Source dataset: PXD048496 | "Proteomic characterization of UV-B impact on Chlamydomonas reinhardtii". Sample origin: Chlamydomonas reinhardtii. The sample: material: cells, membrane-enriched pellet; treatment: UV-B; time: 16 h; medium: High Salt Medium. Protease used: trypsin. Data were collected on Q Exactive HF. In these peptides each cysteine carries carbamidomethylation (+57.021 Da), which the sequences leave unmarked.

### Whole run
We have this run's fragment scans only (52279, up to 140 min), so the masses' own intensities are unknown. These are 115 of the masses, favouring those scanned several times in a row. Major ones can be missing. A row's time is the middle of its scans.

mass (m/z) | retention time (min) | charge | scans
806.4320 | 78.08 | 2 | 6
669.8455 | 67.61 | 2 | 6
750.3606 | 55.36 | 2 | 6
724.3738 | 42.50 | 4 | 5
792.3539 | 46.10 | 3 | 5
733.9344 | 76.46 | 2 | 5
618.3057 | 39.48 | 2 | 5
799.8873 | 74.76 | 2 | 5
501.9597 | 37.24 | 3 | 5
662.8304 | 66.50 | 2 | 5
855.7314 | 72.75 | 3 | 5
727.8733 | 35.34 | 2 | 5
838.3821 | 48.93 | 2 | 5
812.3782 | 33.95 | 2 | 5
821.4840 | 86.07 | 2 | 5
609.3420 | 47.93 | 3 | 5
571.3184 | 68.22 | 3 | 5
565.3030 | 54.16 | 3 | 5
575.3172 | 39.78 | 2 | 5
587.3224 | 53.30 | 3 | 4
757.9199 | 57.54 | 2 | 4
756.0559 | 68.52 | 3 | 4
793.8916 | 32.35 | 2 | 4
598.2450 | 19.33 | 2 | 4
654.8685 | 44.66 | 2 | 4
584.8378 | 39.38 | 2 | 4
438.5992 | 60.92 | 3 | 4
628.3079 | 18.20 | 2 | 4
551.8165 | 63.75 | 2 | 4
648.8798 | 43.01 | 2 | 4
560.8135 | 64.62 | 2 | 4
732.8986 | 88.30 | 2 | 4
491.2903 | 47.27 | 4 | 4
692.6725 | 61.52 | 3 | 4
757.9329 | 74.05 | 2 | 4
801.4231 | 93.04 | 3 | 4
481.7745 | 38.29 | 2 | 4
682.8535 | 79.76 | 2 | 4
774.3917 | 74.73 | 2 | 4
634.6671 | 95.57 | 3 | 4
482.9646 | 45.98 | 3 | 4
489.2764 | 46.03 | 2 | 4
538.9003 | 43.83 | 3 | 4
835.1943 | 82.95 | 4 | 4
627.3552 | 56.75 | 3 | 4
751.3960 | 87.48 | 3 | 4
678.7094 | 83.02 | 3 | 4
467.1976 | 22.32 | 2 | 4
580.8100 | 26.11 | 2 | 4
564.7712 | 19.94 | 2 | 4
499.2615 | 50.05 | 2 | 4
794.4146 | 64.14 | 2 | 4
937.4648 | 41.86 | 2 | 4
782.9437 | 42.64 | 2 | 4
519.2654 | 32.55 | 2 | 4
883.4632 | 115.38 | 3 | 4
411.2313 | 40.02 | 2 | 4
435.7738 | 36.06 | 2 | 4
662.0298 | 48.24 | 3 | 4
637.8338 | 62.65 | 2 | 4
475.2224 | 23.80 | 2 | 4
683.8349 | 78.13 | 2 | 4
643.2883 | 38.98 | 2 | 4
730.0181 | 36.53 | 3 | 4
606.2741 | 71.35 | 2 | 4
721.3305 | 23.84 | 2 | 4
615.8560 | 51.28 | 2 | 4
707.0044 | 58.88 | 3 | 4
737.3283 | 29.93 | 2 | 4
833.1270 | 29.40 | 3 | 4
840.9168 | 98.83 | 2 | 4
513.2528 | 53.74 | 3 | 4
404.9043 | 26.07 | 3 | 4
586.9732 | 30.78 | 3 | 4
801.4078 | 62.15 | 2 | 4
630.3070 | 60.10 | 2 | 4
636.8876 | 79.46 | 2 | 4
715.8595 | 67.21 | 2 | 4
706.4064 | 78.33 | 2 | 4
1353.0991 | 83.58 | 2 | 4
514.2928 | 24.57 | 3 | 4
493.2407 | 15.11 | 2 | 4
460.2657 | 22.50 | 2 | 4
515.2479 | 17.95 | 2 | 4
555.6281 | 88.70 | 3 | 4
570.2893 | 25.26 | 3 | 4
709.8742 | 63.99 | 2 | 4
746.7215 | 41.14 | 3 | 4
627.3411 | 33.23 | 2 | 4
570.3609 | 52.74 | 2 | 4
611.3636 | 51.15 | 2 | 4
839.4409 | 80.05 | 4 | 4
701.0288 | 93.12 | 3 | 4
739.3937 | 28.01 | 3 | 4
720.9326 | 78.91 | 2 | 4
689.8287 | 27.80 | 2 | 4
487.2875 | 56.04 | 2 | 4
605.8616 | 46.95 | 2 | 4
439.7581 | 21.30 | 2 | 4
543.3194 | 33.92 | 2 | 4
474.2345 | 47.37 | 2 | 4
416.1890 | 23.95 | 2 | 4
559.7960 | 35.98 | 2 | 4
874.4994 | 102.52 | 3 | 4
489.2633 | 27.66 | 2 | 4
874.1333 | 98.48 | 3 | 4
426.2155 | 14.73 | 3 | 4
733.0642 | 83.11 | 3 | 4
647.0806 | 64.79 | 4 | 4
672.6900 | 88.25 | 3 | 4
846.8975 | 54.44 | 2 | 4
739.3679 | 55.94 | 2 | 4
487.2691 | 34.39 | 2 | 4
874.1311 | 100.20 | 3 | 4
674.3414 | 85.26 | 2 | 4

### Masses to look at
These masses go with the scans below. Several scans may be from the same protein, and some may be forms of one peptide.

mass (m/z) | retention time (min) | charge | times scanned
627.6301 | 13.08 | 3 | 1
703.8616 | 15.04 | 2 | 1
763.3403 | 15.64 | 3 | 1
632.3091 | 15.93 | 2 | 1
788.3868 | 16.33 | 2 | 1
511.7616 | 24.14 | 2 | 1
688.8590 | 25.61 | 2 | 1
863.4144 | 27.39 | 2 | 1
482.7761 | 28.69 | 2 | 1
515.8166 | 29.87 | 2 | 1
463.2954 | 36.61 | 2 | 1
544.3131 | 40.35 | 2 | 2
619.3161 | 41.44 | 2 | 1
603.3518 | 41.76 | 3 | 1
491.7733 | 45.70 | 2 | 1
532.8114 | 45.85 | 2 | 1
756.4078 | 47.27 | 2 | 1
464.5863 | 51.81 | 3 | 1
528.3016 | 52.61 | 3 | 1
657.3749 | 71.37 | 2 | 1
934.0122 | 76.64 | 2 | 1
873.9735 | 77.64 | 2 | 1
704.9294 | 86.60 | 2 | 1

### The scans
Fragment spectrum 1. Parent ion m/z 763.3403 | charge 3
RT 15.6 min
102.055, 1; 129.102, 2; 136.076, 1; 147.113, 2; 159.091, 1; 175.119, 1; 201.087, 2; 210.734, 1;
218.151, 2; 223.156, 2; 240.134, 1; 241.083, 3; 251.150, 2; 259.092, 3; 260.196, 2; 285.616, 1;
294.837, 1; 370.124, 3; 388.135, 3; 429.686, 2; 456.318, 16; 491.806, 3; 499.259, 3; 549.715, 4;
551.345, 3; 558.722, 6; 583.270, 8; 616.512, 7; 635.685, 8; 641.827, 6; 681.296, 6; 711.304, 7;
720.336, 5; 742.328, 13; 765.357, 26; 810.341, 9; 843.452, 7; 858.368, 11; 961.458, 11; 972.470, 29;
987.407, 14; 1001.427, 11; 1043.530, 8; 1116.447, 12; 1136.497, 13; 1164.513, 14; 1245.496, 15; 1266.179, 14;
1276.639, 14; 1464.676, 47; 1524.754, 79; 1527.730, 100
Peptide candidates: {"(fo)-RKADDDEEEEAEEEEPVIK": "medium, 75%"}
Source protein: RRM domain-containing protein (CHLRE_06g275100v5, A0A2K3DNK6), if the peptide is right
Matched peaks:
- E immonium, 102.055
- y1-H2O, 129.102
- y1, 147.113
- y2, 260.196
- int. EEE-H2O, 370.124
- int. EEE, 388.135
- b7^2, 429.686
- y4, 456.318
- b4, 499.259
- b9-H2O^2, 549.715
- b9^2, 558.722
- b6-H2O, 711.304
- y7, 843.452
- b7, 858.368
- y8, 972.470
- b8, 987.407
- y9, 1043.530
- b9, 1116.447
- b10, 1245.496

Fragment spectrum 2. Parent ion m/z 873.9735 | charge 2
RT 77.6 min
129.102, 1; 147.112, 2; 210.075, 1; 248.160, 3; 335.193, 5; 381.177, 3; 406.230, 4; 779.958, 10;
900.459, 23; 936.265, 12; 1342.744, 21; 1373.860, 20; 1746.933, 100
Peptide candidates: {"(pyro)-QVGTLRFDLNTLASTK": "fairly high, 90%"}
Source protein: Oxygen-evolving enhancer protein 3, chloroplastic (PSBQ, P12852)
Matched peaks:
- y1-H2O, 129.102
- y1, 147.112
- y2, 248.160
- y3, 335.193
- y4, 406.230
- b8, 900.459
- precursor, 1746.933

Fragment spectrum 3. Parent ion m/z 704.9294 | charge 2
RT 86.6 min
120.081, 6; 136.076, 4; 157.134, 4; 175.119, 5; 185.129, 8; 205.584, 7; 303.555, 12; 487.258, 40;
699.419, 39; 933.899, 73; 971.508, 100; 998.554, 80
Peptide candidates: {"ALLLEGLLVPQSR": "fairly high, 90%"}
Source protein: Protein kinase domain-containing protein (CHLRE_12g535100v5, A0A2K3D542)
Matched peaks:
- a2, 157.134
- y1, 175.119
- b2, 185.129
- y4, 487.258
- y6, 699.419
- y9, 998.554

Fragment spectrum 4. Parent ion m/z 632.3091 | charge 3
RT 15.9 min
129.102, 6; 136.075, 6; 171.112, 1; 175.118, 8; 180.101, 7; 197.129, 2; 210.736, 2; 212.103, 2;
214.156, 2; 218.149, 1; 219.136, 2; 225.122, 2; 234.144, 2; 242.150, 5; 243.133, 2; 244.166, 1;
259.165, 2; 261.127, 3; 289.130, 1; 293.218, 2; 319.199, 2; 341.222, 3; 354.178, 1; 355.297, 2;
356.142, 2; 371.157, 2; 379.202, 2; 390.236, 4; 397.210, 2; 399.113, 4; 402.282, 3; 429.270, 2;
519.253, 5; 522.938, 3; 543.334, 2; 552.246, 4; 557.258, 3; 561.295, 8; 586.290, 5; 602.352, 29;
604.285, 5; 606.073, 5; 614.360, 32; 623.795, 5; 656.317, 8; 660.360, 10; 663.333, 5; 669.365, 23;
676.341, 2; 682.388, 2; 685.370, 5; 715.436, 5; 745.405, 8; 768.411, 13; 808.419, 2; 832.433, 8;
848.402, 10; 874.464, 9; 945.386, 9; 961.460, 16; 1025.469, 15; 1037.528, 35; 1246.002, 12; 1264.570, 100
Peptide candidates: unknown

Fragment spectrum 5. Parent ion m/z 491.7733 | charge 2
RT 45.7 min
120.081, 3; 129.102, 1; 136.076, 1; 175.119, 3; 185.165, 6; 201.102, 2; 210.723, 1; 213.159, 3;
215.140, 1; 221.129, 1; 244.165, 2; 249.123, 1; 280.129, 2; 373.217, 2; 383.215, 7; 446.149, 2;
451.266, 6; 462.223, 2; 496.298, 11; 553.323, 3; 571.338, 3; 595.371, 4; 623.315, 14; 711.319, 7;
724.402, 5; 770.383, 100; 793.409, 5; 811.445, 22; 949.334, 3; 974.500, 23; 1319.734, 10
Peptide candidates: {"LVFGDIYR": "fairly high, 90%"}
Source protein: Histone deacetylase interacting domain-containing protein (CHLRE_03g180800v5, A0A2K3DXQ9)
Matched peaks:
- F immonium, 120.081
- Y immonium, 136.076
- y1, 175.119
- a2, 185.165
- b2, 213.159
- y3, 451.266
- y5, 623.315
- y6, 770.383

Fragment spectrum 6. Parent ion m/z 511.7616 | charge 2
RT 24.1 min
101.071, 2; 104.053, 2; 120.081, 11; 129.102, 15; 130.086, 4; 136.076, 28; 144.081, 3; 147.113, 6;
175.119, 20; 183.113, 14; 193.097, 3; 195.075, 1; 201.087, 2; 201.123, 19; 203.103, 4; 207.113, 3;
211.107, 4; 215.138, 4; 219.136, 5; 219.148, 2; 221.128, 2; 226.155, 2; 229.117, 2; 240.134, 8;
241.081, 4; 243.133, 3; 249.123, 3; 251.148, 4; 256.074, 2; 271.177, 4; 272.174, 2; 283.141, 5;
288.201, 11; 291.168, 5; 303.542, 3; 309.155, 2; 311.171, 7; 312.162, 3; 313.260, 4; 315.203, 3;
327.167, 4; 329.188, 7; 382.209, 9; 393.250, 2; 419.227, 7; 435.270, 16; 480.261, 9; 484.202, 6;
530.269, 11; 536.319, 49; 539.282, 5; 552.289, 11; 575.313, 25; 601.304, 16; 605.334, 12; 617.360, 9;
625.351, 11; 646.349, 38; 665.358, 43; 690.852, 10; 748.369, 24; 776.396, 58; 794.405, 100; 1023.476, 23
Peptide candidates: {"EVEETFLR": "high, 99%"}
Source protein: Translation initiation factor eIF2B subunit epsilon (CHLRE_12g502200v5, A0A2K3D371)
Matched peaks:
- F immonium, 120.081
- y1, 175.119
- a2, 201.123
- b2-H2O, 211.107
- int. TF-CO, 221.128
- b2, 229.117
- int. TF, 249.123
- y2-NH3, 271.177
- y2, 288.201
- y3, 435.270
- y4, 536.319
- y5, 665.358
- y6-H2O, 776.396
- y6, 794.405

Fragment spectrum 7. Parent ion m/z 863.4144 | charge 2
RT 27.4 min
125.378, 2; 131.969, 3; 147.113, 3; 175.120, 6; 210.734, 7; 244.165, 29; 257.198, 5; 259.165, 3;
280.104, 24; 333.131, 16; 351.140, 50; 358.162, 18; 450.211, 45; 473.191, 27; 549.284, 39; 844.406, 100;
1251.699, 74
Peptide candidates: {"(fo)-NHAVVMPDADVDSTVK": "very low, 35%"}
Source protein: methylmalonate-semialdehyde dehydrogenase (CoA acylating) (CHLRE_16g675650v5, A8J3L9), if the peptide is right
Matched peaks:
- y1, 147.113
- b2, 280.104
- b3-H2O, 333.131
- b3, 351.140
- b4, 450.211
- b5, 549.284

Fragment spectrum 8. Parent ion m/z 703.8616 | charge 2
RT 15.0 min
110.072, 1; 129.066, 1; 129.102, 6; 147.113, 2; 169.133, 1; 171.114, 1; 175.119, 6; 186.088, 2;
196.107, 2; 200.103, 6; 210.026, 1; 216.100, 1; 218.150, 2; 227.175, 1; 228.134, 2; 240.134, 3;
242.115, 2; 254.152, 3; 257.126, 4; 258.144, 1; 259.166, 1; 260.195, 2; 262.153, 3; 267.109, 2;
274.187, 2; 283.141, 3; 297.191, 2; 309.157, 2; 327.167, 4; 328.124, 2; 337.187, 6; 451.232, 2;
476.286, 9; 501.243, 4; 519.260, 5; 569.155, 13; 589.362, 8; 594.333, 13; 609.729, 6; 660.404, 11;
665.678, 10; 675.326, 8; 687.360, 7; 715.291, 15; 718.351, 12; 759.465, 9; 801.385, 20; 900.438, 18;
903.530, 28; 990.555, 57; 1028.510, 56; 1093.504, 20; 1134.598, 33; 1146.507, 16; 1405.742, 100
Peptide candidates: {"GGASGSSGSVALTTVR": "fairly high, 90%"}
Source protein: Ribosome biogenesis protein NOP53 (CHLRE_07g348250v5, A0A2K3DL40)
Matched peaks:
- y1, 175.119
- b3, 186.088
- int. GAS, 216.100
- int. SVA-H2O, 240.134
- int. SVA, 258.144
- y2, 274.187
- y4, 476.286
- y5, 589.362
- y6, 660.404
- y7, 759.465
- y9, 903.530
- y10, 990.555
- y12, 1134.598

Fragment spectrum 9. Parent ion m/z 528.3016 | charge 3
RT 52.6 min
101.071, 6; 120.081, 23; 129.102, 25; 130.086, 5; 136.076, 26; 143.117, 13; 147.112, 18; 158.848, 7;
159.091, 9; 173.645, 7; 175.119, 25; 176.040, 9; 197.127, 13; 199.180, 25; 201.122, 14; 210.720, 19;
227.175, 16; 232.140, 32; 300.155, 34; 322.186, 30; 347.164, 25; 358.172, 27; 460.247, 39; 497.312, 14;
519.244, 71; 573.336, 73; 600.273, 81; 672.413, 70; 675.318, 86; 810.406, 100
Peptide candidates: {"LIASGAAAGAQVLLDGR": "fairly high, 90%"}
Source protein: methylmalonate-semialdehyde dehydrogenase (CoA acylating) (CHLRE_16g675650v5, A8J3L9)
Matched peaks:
- Q immonium, 101.071
- y1, 175.119
- a2, 199.180
- b2, 227.175
- y2, 232.140
- y3, 347.164
- y4, 460.247
- y5, 573.336
- y6, 672.413

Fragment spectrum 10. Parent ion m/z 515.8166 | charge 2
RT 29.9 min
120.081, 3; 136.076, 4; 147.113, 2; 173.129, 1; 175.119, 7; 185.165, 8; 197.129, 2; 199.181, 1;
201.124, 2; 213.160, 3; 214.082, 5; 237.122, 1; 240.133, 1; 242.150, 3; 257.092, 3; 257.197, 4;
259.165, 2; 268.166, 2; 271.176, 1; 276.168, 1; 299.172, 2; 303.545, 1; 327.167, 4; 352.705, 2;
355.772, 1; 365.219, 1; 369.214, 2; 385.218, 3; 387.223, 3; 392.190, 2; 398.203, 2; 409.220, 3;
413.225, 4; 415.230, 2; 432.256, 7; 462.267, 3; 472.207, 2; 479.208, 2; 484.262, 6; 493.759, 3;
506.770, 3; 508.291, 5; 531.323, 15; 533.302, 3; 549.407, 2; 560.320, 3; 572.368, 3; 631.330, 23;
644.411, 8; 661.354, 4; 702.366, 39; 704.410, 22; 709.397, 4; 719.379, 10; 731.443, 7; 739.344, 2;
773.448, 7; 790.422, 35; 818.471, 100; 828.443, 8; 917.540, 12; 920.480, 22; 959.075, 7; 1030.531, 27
Peptide candidates: {"LVSSLVLSGR": "high, 99%"}
Source protein: Uncharacterized protein (CHLRE_10g443850v5, A0A2K3DAN9)
Matched peaks:
- y1, 175.119
- a2, 185.165
- b2, 213.160
- b4-H2O, 369.214
- b4, 387.223
- y4-NH3, 415.230
- y4, 432.256
- y5, 531.323
- y6, 644.411
- y7, 731.443
- y8, 818.471
- y9, 917.540

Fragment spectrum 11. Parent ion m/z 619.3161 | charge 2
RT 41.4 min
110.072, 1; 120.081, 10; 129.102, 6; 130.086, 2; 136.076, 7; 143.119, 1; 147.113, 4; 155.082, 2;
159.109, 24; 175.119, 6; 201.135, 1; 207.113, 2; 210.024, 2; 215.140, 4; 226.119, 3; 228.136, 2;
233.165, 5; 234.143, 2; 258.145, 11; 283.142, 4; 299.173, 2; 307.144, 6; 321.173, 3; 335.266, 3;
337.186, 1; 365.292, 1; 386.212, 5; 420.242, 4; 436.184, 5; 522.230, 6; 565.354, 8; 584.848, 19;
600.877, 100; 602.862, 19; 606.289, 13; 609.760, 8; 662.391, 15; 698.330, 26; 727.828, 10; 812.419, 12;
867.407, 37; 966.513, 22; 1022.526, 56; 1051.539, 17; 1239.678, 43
Peptide candidates: {"SVAIFNGLECK": "high, 99%"}
Source protein: Histone deacetylase interacting domain-containing protein (CHLRE_03g180800v5, A0A2K3DXQ9)
Matched peaks:
- F immonium, 120.081
- y1-H2O, 129.102
- y1-NH3, 130.086
- y1, 147.113
- b3, 258.145
- y2, 307.144
- y3, 436.184
- y5, 606.289
- y7, 867.407
- y9, 1051.539

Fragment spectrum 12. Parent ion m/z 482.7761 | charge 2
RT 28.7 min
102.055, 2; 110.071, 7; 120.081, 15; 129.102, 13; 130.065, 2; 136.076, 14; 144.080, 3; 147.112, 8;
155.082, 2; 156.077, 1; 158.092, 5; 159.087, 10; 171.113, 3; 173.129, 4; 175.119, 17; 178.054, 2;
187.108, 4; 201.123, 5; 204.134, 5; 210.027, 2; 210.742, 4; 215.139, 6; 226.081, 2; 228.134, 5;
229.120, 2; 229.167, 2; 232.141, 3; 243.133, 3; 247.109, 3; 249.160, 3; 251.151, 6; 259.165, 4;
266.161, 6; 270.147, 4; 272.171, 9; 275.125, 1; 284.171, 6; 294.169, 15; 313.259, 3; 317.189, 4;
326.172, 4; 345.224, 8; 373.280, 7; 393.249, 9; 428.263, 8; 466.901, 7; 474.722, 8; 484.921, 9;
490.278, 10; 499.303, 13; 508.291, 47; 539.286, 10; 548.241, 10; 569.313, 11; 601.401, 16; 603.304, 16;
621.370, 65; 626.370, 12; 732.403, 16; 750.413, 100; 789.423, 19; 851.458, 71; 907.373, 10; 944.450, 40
Peptide candidates: {"LTELYLGR": "fairly high, 90%", "LTEIYIGR": "very low, 5%"}
The I/L forms fit the peaks equally well.
Source protein: Uncharacterized protein (CHLRE_05g245102v5, A0A2K3DS83)
Matched peaks under the best match:
- E immonium, 102.055
- Y immonium, 136.076
- y1-NH3, 158.092
- int. LG, 171.113
- y1, 175.119
- b2, 215.139
- y2, 232.141
- int. EL, 243.133
- b3-H2O, 326.172
- y3, 345.224
- y4-H2O, 490.278
- y4, 508.291
- y5, 621.370
- y6-H2O, 732.403
- y6, 750.413
- y7, 851.458

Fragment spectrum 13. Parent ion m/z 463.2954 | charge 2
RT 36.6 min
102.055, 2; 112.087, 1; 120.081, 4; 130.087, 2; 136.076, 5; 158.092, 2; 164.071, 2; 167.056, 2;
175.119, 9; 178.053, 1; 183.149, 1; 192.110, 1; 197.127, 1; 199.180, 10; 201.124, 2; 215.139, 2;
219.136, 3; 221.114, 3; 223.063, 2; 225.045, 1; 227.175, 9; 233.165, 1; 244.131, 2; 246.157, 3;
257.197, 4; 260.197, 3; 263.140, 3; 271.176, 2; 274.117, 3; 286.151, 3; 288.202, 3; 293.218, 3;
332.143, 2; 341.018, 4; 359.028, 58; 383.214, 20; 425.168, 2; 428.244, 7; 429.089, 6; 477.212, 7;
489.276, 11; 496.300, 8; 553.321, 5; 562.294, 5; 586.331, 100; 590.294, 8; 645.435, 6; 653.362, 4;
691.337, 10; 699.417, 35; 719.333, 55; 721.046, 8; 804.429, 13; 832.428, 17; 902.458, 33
Peptide candidates: {"LLLPGSGLR": "high, 98%"}
Source protein: RNA helicase (CHLRE_05g238900v5, A0A2K3DT16)
Matched peaks:
- R-NH3 immonium, 112.087
- y1-NH3, 158.092
- y1, 175.119
- a2, 199.180
- b2, 227.175
- y2-NH3, 271.176
- y2, 288.202
- y5, 489.276
- y6, 586.331
- y7, 699.417

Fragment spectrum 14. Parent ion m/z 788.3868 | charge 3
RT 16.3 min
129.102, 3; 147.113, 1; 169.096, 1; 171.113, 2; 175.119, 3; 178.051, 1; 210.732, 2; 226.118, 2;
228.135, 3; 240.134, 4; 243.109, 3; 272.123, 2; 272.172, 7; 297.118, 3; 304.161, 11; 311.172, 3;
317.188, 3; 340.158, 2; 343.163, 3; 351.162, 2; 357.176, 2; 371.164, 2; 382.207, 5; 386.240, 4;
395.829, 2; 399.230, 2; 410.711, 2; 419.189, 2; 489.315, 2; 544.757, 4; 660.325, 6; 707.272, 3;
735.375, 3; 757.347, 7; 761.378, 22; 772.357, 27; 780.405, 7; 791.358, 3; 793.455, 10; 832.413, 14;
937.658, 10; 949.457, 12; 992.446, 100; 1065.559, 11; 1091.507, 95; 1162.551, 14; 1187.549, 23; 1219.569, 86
Peptide candidates: unidentified

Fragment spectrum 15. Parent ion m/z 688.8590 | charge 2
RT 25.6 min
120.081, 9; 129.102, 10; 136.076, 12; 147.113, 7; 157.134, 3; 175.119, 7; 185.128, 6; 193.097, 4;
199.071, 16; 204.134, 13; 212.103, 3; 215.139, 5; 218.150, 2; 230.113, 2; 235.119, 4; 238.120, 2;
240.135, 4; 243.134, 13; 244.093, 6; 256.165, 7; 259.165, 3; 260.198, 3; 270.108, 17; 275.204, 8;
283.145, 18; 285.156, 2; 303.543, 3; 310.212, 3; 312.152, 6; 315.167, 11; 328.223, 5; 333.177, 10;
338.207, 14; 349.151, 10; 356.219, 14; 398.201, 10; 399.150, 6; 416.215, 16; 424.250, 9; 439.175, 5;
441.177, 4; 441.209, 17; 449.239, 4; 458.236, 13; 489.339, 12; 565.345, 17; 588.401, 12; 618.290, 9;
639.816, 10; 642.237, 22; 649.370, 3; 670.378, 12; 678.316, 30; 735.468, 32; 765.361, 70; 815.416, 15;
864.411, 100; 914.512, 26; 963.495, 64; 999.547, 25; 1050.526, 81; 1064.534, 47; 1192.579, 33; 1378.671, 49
Peptide candidates: {"ALAASVVSGYPGER": "high, 99%"}
Source protein: Uncharacterized protein (CHLRE_10g443850v5, A0A2K3DAN9)
Matched peaks:
- Y immonium, 136.076
- a2, 157.134
- y1, 175.119
- b2, 185.128
- int. AAS-H2O, 212.103
- int. AAS, 230.113
- b3, 256.165
- y4-NH3, 441.209
- y4, 458.236
- y6, 678.316
- y7, 765.361
- y8, 864.411
- y9, 963.495
- y10, 1050.526
- y12, 1192.579

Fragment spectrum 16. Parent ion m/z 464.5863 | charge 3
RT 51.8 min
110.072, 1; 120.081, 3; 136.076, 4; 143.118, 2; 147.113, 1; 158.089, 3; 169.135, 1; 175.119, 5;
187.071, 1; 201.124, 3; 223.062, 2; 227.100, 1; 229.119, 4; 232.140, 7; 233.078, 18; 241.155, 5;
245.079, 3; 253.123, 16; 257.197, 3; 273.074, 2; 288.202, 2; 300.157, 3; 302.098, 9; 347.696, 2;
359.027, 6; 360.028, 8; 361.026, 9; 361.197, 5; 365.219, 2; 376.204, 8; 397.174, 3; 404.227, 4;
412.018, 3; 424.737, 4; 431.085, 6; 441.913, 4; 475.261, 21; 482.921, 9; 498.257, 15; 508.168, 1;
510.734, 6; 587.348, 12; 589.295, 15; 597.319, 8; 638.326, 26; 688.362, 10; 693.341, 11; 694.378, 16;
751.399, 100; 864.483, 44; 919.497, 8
Peptide candidates: {"LDEGLLGPVHWR": "high, 99%"}
Source protein: Histone deacetylase interacting domain-containing protein (CHLRE_03g180800v5, A0A2K3DXQ9)
Matched peaks:
- H immonium, 110.072
- y1, 175.119
- int. EG, 187.071
- a2, 201.124
- b2, 229.119
- int. DE, 245.079
- int. EGL, 300.157
- int. DEG, 302.098
- y5^2, 347.696
- y2, 361.197
- y6^2, 376.204
- b4-H2O, 397.174
- y3, 498.257
- y4, 597.319
- y5, 694.378
- y6, 751.399
- y7, 864.483

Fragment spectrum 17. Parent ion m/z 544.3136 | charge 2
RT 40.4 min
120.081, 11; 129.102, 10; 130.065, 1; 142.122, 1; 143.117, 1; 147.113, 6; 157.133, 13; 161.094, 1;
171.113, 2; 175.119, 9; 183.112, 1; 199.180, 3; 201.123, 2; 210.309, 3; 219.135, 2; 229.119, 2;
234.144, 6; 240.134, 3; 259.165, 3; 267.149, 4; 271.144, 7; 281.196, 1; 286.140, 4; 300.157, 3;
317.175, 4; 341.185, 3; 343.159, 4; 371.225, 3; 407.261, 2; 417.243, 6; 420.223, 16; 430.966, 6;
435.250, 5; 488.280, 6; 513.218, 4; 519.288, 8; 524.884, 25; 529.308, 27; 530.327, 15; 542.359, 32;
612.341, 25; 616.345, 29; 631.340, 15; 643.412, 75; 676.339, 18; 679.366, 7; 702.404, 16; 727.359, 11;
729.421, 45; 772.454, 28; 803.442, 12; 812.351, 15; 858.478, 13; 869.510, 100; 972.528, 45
Peptide candidates: no peptide assigned

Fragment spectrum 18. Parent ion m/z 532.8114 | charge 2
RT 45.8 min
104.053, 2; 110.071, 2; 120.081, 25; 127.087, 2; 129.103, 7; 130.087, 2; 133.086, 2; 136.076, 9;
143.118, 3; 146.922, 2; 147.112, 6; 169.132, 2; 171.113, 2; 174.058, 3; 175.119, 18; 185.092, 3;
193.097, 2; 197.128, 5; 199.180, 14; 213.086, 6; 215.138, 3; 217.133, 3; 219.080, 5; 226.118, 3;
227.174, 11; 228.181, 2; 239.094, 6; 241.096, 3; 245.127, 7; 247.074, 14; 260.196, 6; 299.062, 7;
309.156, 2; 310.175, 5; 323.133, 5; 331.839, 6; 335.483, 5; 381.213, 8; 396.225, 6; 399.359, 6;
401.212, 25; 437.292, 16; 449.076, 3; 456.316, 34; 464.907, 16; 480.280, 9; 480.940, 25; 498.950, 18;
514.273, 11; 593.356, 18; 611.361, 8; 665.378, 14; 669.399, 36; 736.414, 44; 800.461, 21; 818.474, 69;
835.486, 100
Peptide candidates: {"FVGPALGLYK": "high, 99%"}
Source protein: Uncharacterized protein (CHLRE_05g245102v5, A0A2K3DS83)
Matched peaks:
- F immonium, 120.081
- y1-H2O, 129.103
- y1-NH3, 130.087
- Y immonium, 136.076
- y1, 147.112
- int. GPA, 226.118
- y2, 310.175
- y4, 480.280
- y8, 818.474

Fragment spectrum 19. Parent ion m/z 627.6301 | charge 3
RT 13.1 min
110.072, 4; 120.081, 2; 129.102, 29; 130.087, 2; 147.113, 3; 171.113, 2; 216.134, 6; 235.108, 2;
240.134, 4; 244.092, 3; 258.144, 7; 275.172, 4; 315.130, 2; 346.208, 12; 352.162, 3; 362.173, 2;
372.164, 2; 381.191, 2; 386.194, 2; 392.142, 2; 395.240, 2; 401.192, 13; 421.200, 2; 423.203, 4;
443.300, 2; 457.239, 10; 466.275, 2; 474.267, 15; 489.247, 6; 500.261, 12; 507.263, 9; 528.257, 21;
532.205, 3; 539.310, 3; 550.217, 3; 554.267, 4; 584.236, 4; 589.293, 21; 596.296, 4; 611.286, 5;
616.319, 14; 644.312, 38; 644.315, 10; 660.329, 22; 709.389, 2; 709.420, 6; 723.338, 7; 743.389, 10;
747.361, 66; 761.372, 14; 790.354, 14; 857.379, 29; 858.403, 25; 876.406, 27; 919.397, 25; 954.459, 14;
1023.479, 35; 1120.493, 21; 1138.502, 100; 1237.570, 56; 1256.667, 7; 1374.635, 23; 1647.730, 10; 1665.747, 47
Peptide candidates: {"SKGYAHVDFESADQAQK": "high, 99%"}
Source protein: RRM domain-containing protein (CHLRE_06g275100v5, A0A2K3DNK6)
Matched peaks:
- H immonium, 110.072
- F immonium, 120.081
- y1-H2O, 129.102
- y1-NH3, 130.087
- y1, 147.113
- b2, 216.134
- int. YA, 235.108
- int. DQ, 244.092
- y2-NH3, 258.144
- y2, 275.172
- int. ADQ, 315.130
- y3, 346.208
- int. HVD, 352.162
- int. VDF, 362.173
- int. YAH, 372.164
- int. DFE, 392.142
- b8-NH3^2, 421.200
- y4-NH3, 457.239
- y4, 474.267
- b5-H2O, 489.247
- b5, 507.263
- y5, 589.293
- b11^2, 611.286
- a6, 616.319
- b6, 644.315
- y6, 660.329
- y13^2, 723.338
- b7, 743.389
- y7, 747.361
- b8, 858.403
- y8, 876.406
- y9, 1023.479
- y10-H2O, 1120.493
- y10, 1138.502
- y11, 1237.570
- y12, 1374.635
- y15-H2O, 1647.730
- y15, 1665.747

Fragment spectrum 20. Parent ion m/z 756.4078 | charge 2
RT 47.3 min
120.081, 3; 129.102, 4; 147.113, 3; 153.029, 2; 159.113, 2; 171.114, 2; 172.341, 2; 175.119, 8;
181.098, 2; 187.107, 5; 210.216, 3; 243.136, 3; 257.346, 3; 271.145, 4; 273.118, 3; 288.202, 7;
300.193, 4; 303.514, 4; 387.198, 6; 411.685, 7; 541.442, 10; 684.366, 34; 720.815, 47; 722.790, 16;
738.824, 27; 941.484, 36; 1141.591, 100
Peptide candidates: {"SVIASLEQPLSPDR": "high, 99%"}
Source protein: Uncharacterized protein (CHLRE_01g057061v5, A0A2K3E8F3)
Matched peaks:
- a2, 159.113
- y1, 175.119
- b2, 187.107
- int. LE, 243.136
- y2-NH3, 273.118
- b3, 300.193
- y3, 387.198
- y6, 684.366
- y8, 941.484
- y10, 1141.591

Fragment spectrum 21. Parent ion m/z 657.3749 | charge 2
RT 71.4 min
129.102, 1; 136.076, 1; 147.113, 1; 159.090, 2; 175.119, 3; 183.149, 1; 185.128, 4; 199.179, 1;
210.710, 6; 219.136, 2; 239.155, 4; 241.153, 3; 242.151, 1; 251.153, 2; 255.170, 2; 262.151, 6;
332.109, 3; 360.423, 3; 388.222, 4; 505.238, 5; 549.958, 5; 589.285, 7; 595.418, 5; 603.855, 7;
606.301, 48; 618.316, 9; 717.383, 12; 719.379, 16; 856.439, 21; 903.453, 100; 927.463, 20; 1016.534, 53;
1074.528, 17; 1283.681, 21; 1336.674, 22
Peptide candidates: {"LALLGEVLGADSR": "high, 99%"}
Source protein: DEAD box RNA helicase (CHLRE_01g033832v5, A0A2K3E6X5)
Matched peaks:
- y1, 175.119
- b2, 185.128
- int. LGA, 242.151
- y2, 262.151
- y5, 505.238
- y6, 618.316
- y7, 717.383
- y9, 903.453
- y10, 1016.534

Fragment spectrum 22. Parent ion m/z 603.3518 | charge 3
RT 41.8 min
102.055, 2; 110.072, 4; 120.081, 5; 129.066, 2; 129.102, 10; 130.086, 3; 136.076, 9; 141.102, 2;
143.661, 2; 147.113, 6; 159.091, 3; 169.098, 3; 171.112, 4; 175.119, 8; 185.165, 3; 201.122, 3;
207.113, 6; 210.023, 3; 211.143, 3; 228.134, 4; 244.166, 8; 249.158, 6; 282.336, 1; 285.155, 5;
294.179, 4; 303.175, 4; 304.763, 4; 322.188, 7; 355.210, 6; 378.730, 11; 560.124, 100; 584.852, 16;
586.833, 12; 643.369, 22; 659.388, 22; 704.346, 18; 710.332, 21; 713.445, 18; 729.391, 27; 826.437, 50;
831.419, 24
Peptide candidates: {"VVHVAHILLPLDQEPK": "fairly high, 90%"}
Source protein: Peptidyl-prolyl cis-trans isomerase (CHLRE_07g350400v5, A0A2K3DL91)
Matched peaks:
- E immonium, 102.055
- H immonium, 110.072
- y1-H2O, 129.102
- y1-NH3, 130.086
- y1, 147.113
- y2, 244.166
- b6^2, 322.188
- b7^2, 378.730
- b6, 643.369
- y7, 826.437

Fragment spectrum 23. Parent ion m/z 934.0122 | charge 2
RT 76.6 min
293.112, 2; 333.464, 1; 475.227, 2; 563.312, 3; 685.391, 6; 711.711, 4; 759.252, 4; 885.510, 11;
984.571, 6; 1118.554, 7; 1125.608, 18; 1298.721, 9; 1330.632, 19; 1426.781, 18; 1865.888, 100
Peptide candidates: {"NAAALGAWQVISPIAATGR": "fairly high, 90%"}
Source protein: Uncharacterized protein (CHLRE_07g319300v5, A0A2K3DIY0)
Matched peaks:
- y7, 685.391
- y9, 885.510
- y10, 984.571
- y12, 1298.721
- y14, 1426.781

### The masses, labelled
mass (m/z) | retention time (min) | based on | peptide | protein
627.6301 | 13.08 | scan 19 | SKGYAHVDFESADQAQK | RRM domain-containing protein (A0A2K3DNK6)
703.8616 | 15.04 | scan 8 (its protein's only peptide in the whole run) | GGASGSSGSVALTTVR | Ribosome biogenesis protein NOP53 (A0A2K3DL40) (rests on one peptide)
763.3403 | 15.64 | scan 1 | (fo)-RKADDDEEEEAEEEEPVIK (uncertain) | RRM domain-containing protein (A0A2K3DNK6), if the peptide is right
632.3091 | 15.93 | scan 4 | no label | -
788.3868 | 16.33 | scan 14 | no label | -
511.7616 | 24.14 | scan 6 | EVEETFLR | Translation initiation factor eIF2B subunit epsilon (A0A2K3D371)
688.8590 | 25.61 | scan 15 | ALAASVVSGYPGER | Uncharacterized protein (A0A2K3DAN9)
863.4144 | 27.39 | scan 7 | (fo)-NHAVVMPDADVDSTVK (only a guess) | methylmalonate-semialdehyde dehydrogenase (CoA acylating) (A8J3L9), if the peptide is right
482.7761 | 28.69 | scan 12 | LTELYLGR | Uncharacterized protein (A0A2K3DS83)
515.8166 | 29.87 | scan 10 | LVSSLVLSGR | Uncharacterized protein (A0A2K3DAN9)
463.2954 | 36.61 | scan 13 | LLLPGSGLR | RNA helicase (A0A2K3DT16)
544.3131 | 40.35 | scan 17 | no label | -
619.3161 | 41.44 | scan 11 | SVAIFNGLECK | Histone deacetylase interacting domain-containing protein (A0A2K3DXQ9)
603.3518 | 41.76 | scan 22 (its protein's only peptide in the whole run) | VVHVAHILLPLDQEPK | Peptidyl-prolyl cis-trans isomerase (A0A2K3DL91) (rests on one peptide)
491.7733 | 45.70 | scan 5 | LVFGDIYR | Histone deacetylase interacting domain-containing protein (A0A2K3DXQ9)
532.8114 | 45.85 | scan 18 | FVGPALGLYK | Uncharacterized protein (A0A2K3DS83)
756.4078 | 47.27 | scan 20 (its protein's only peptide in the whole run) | SVIASLEQPLSPDR | Uncharacterized protein (A0A2K3E8F3) (rests on one peptide)
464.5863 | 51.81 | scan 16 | LDEGLLGPVHWR | Histone deacetylase interacting domain-containing protein (A0A2K3DXQ9)
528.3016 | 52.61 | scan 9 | LIASGAAAGAQVLLDGR | methylmalonate-semialdehyde dehydrogenase (CoA acylating) (A8J3L9)
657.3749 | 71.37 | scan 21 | LALLGEVLGADSR | DEAD box RNA helicase (A0A2K3E6X5)
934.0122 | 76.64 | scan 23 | NAAALGAWQVISPIAATGR | Uncharacterized protein (A0A2K3DIY0)
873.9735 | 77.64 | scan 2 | (pyro)-QVGTLRFDLNTLASTK | PSBQ
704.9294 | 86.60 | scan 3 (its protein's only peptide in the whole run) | ALLLEGLLVPQSR | Protein kinase domain-containing protein (A0A2K3D542) (rests on one peptide)

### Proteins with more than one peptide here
- Scans 5, 11 and 16: 3 peptides of Histone deacetylase interacting domain-containing protein (CHLRE_03g180800v5, A0A2K3DXQ9). These scans cover residues 488-499, 627-634 and 1107-1117 of its 1186 residues.
- Scans 10 and 15: 2 peptides of Uncharacterized protein (CHLRE_10g443850v5, A0A2K3DAN9). These scans cover residues 469-492 of its 607 residues.
- Scans 12 and 18: 2 peptides of Uncharacterized protein (CHLRE_05g245102v5, A0A2K3DS83). These scans cover residues 123-130 and 157-166 of its 176 residues.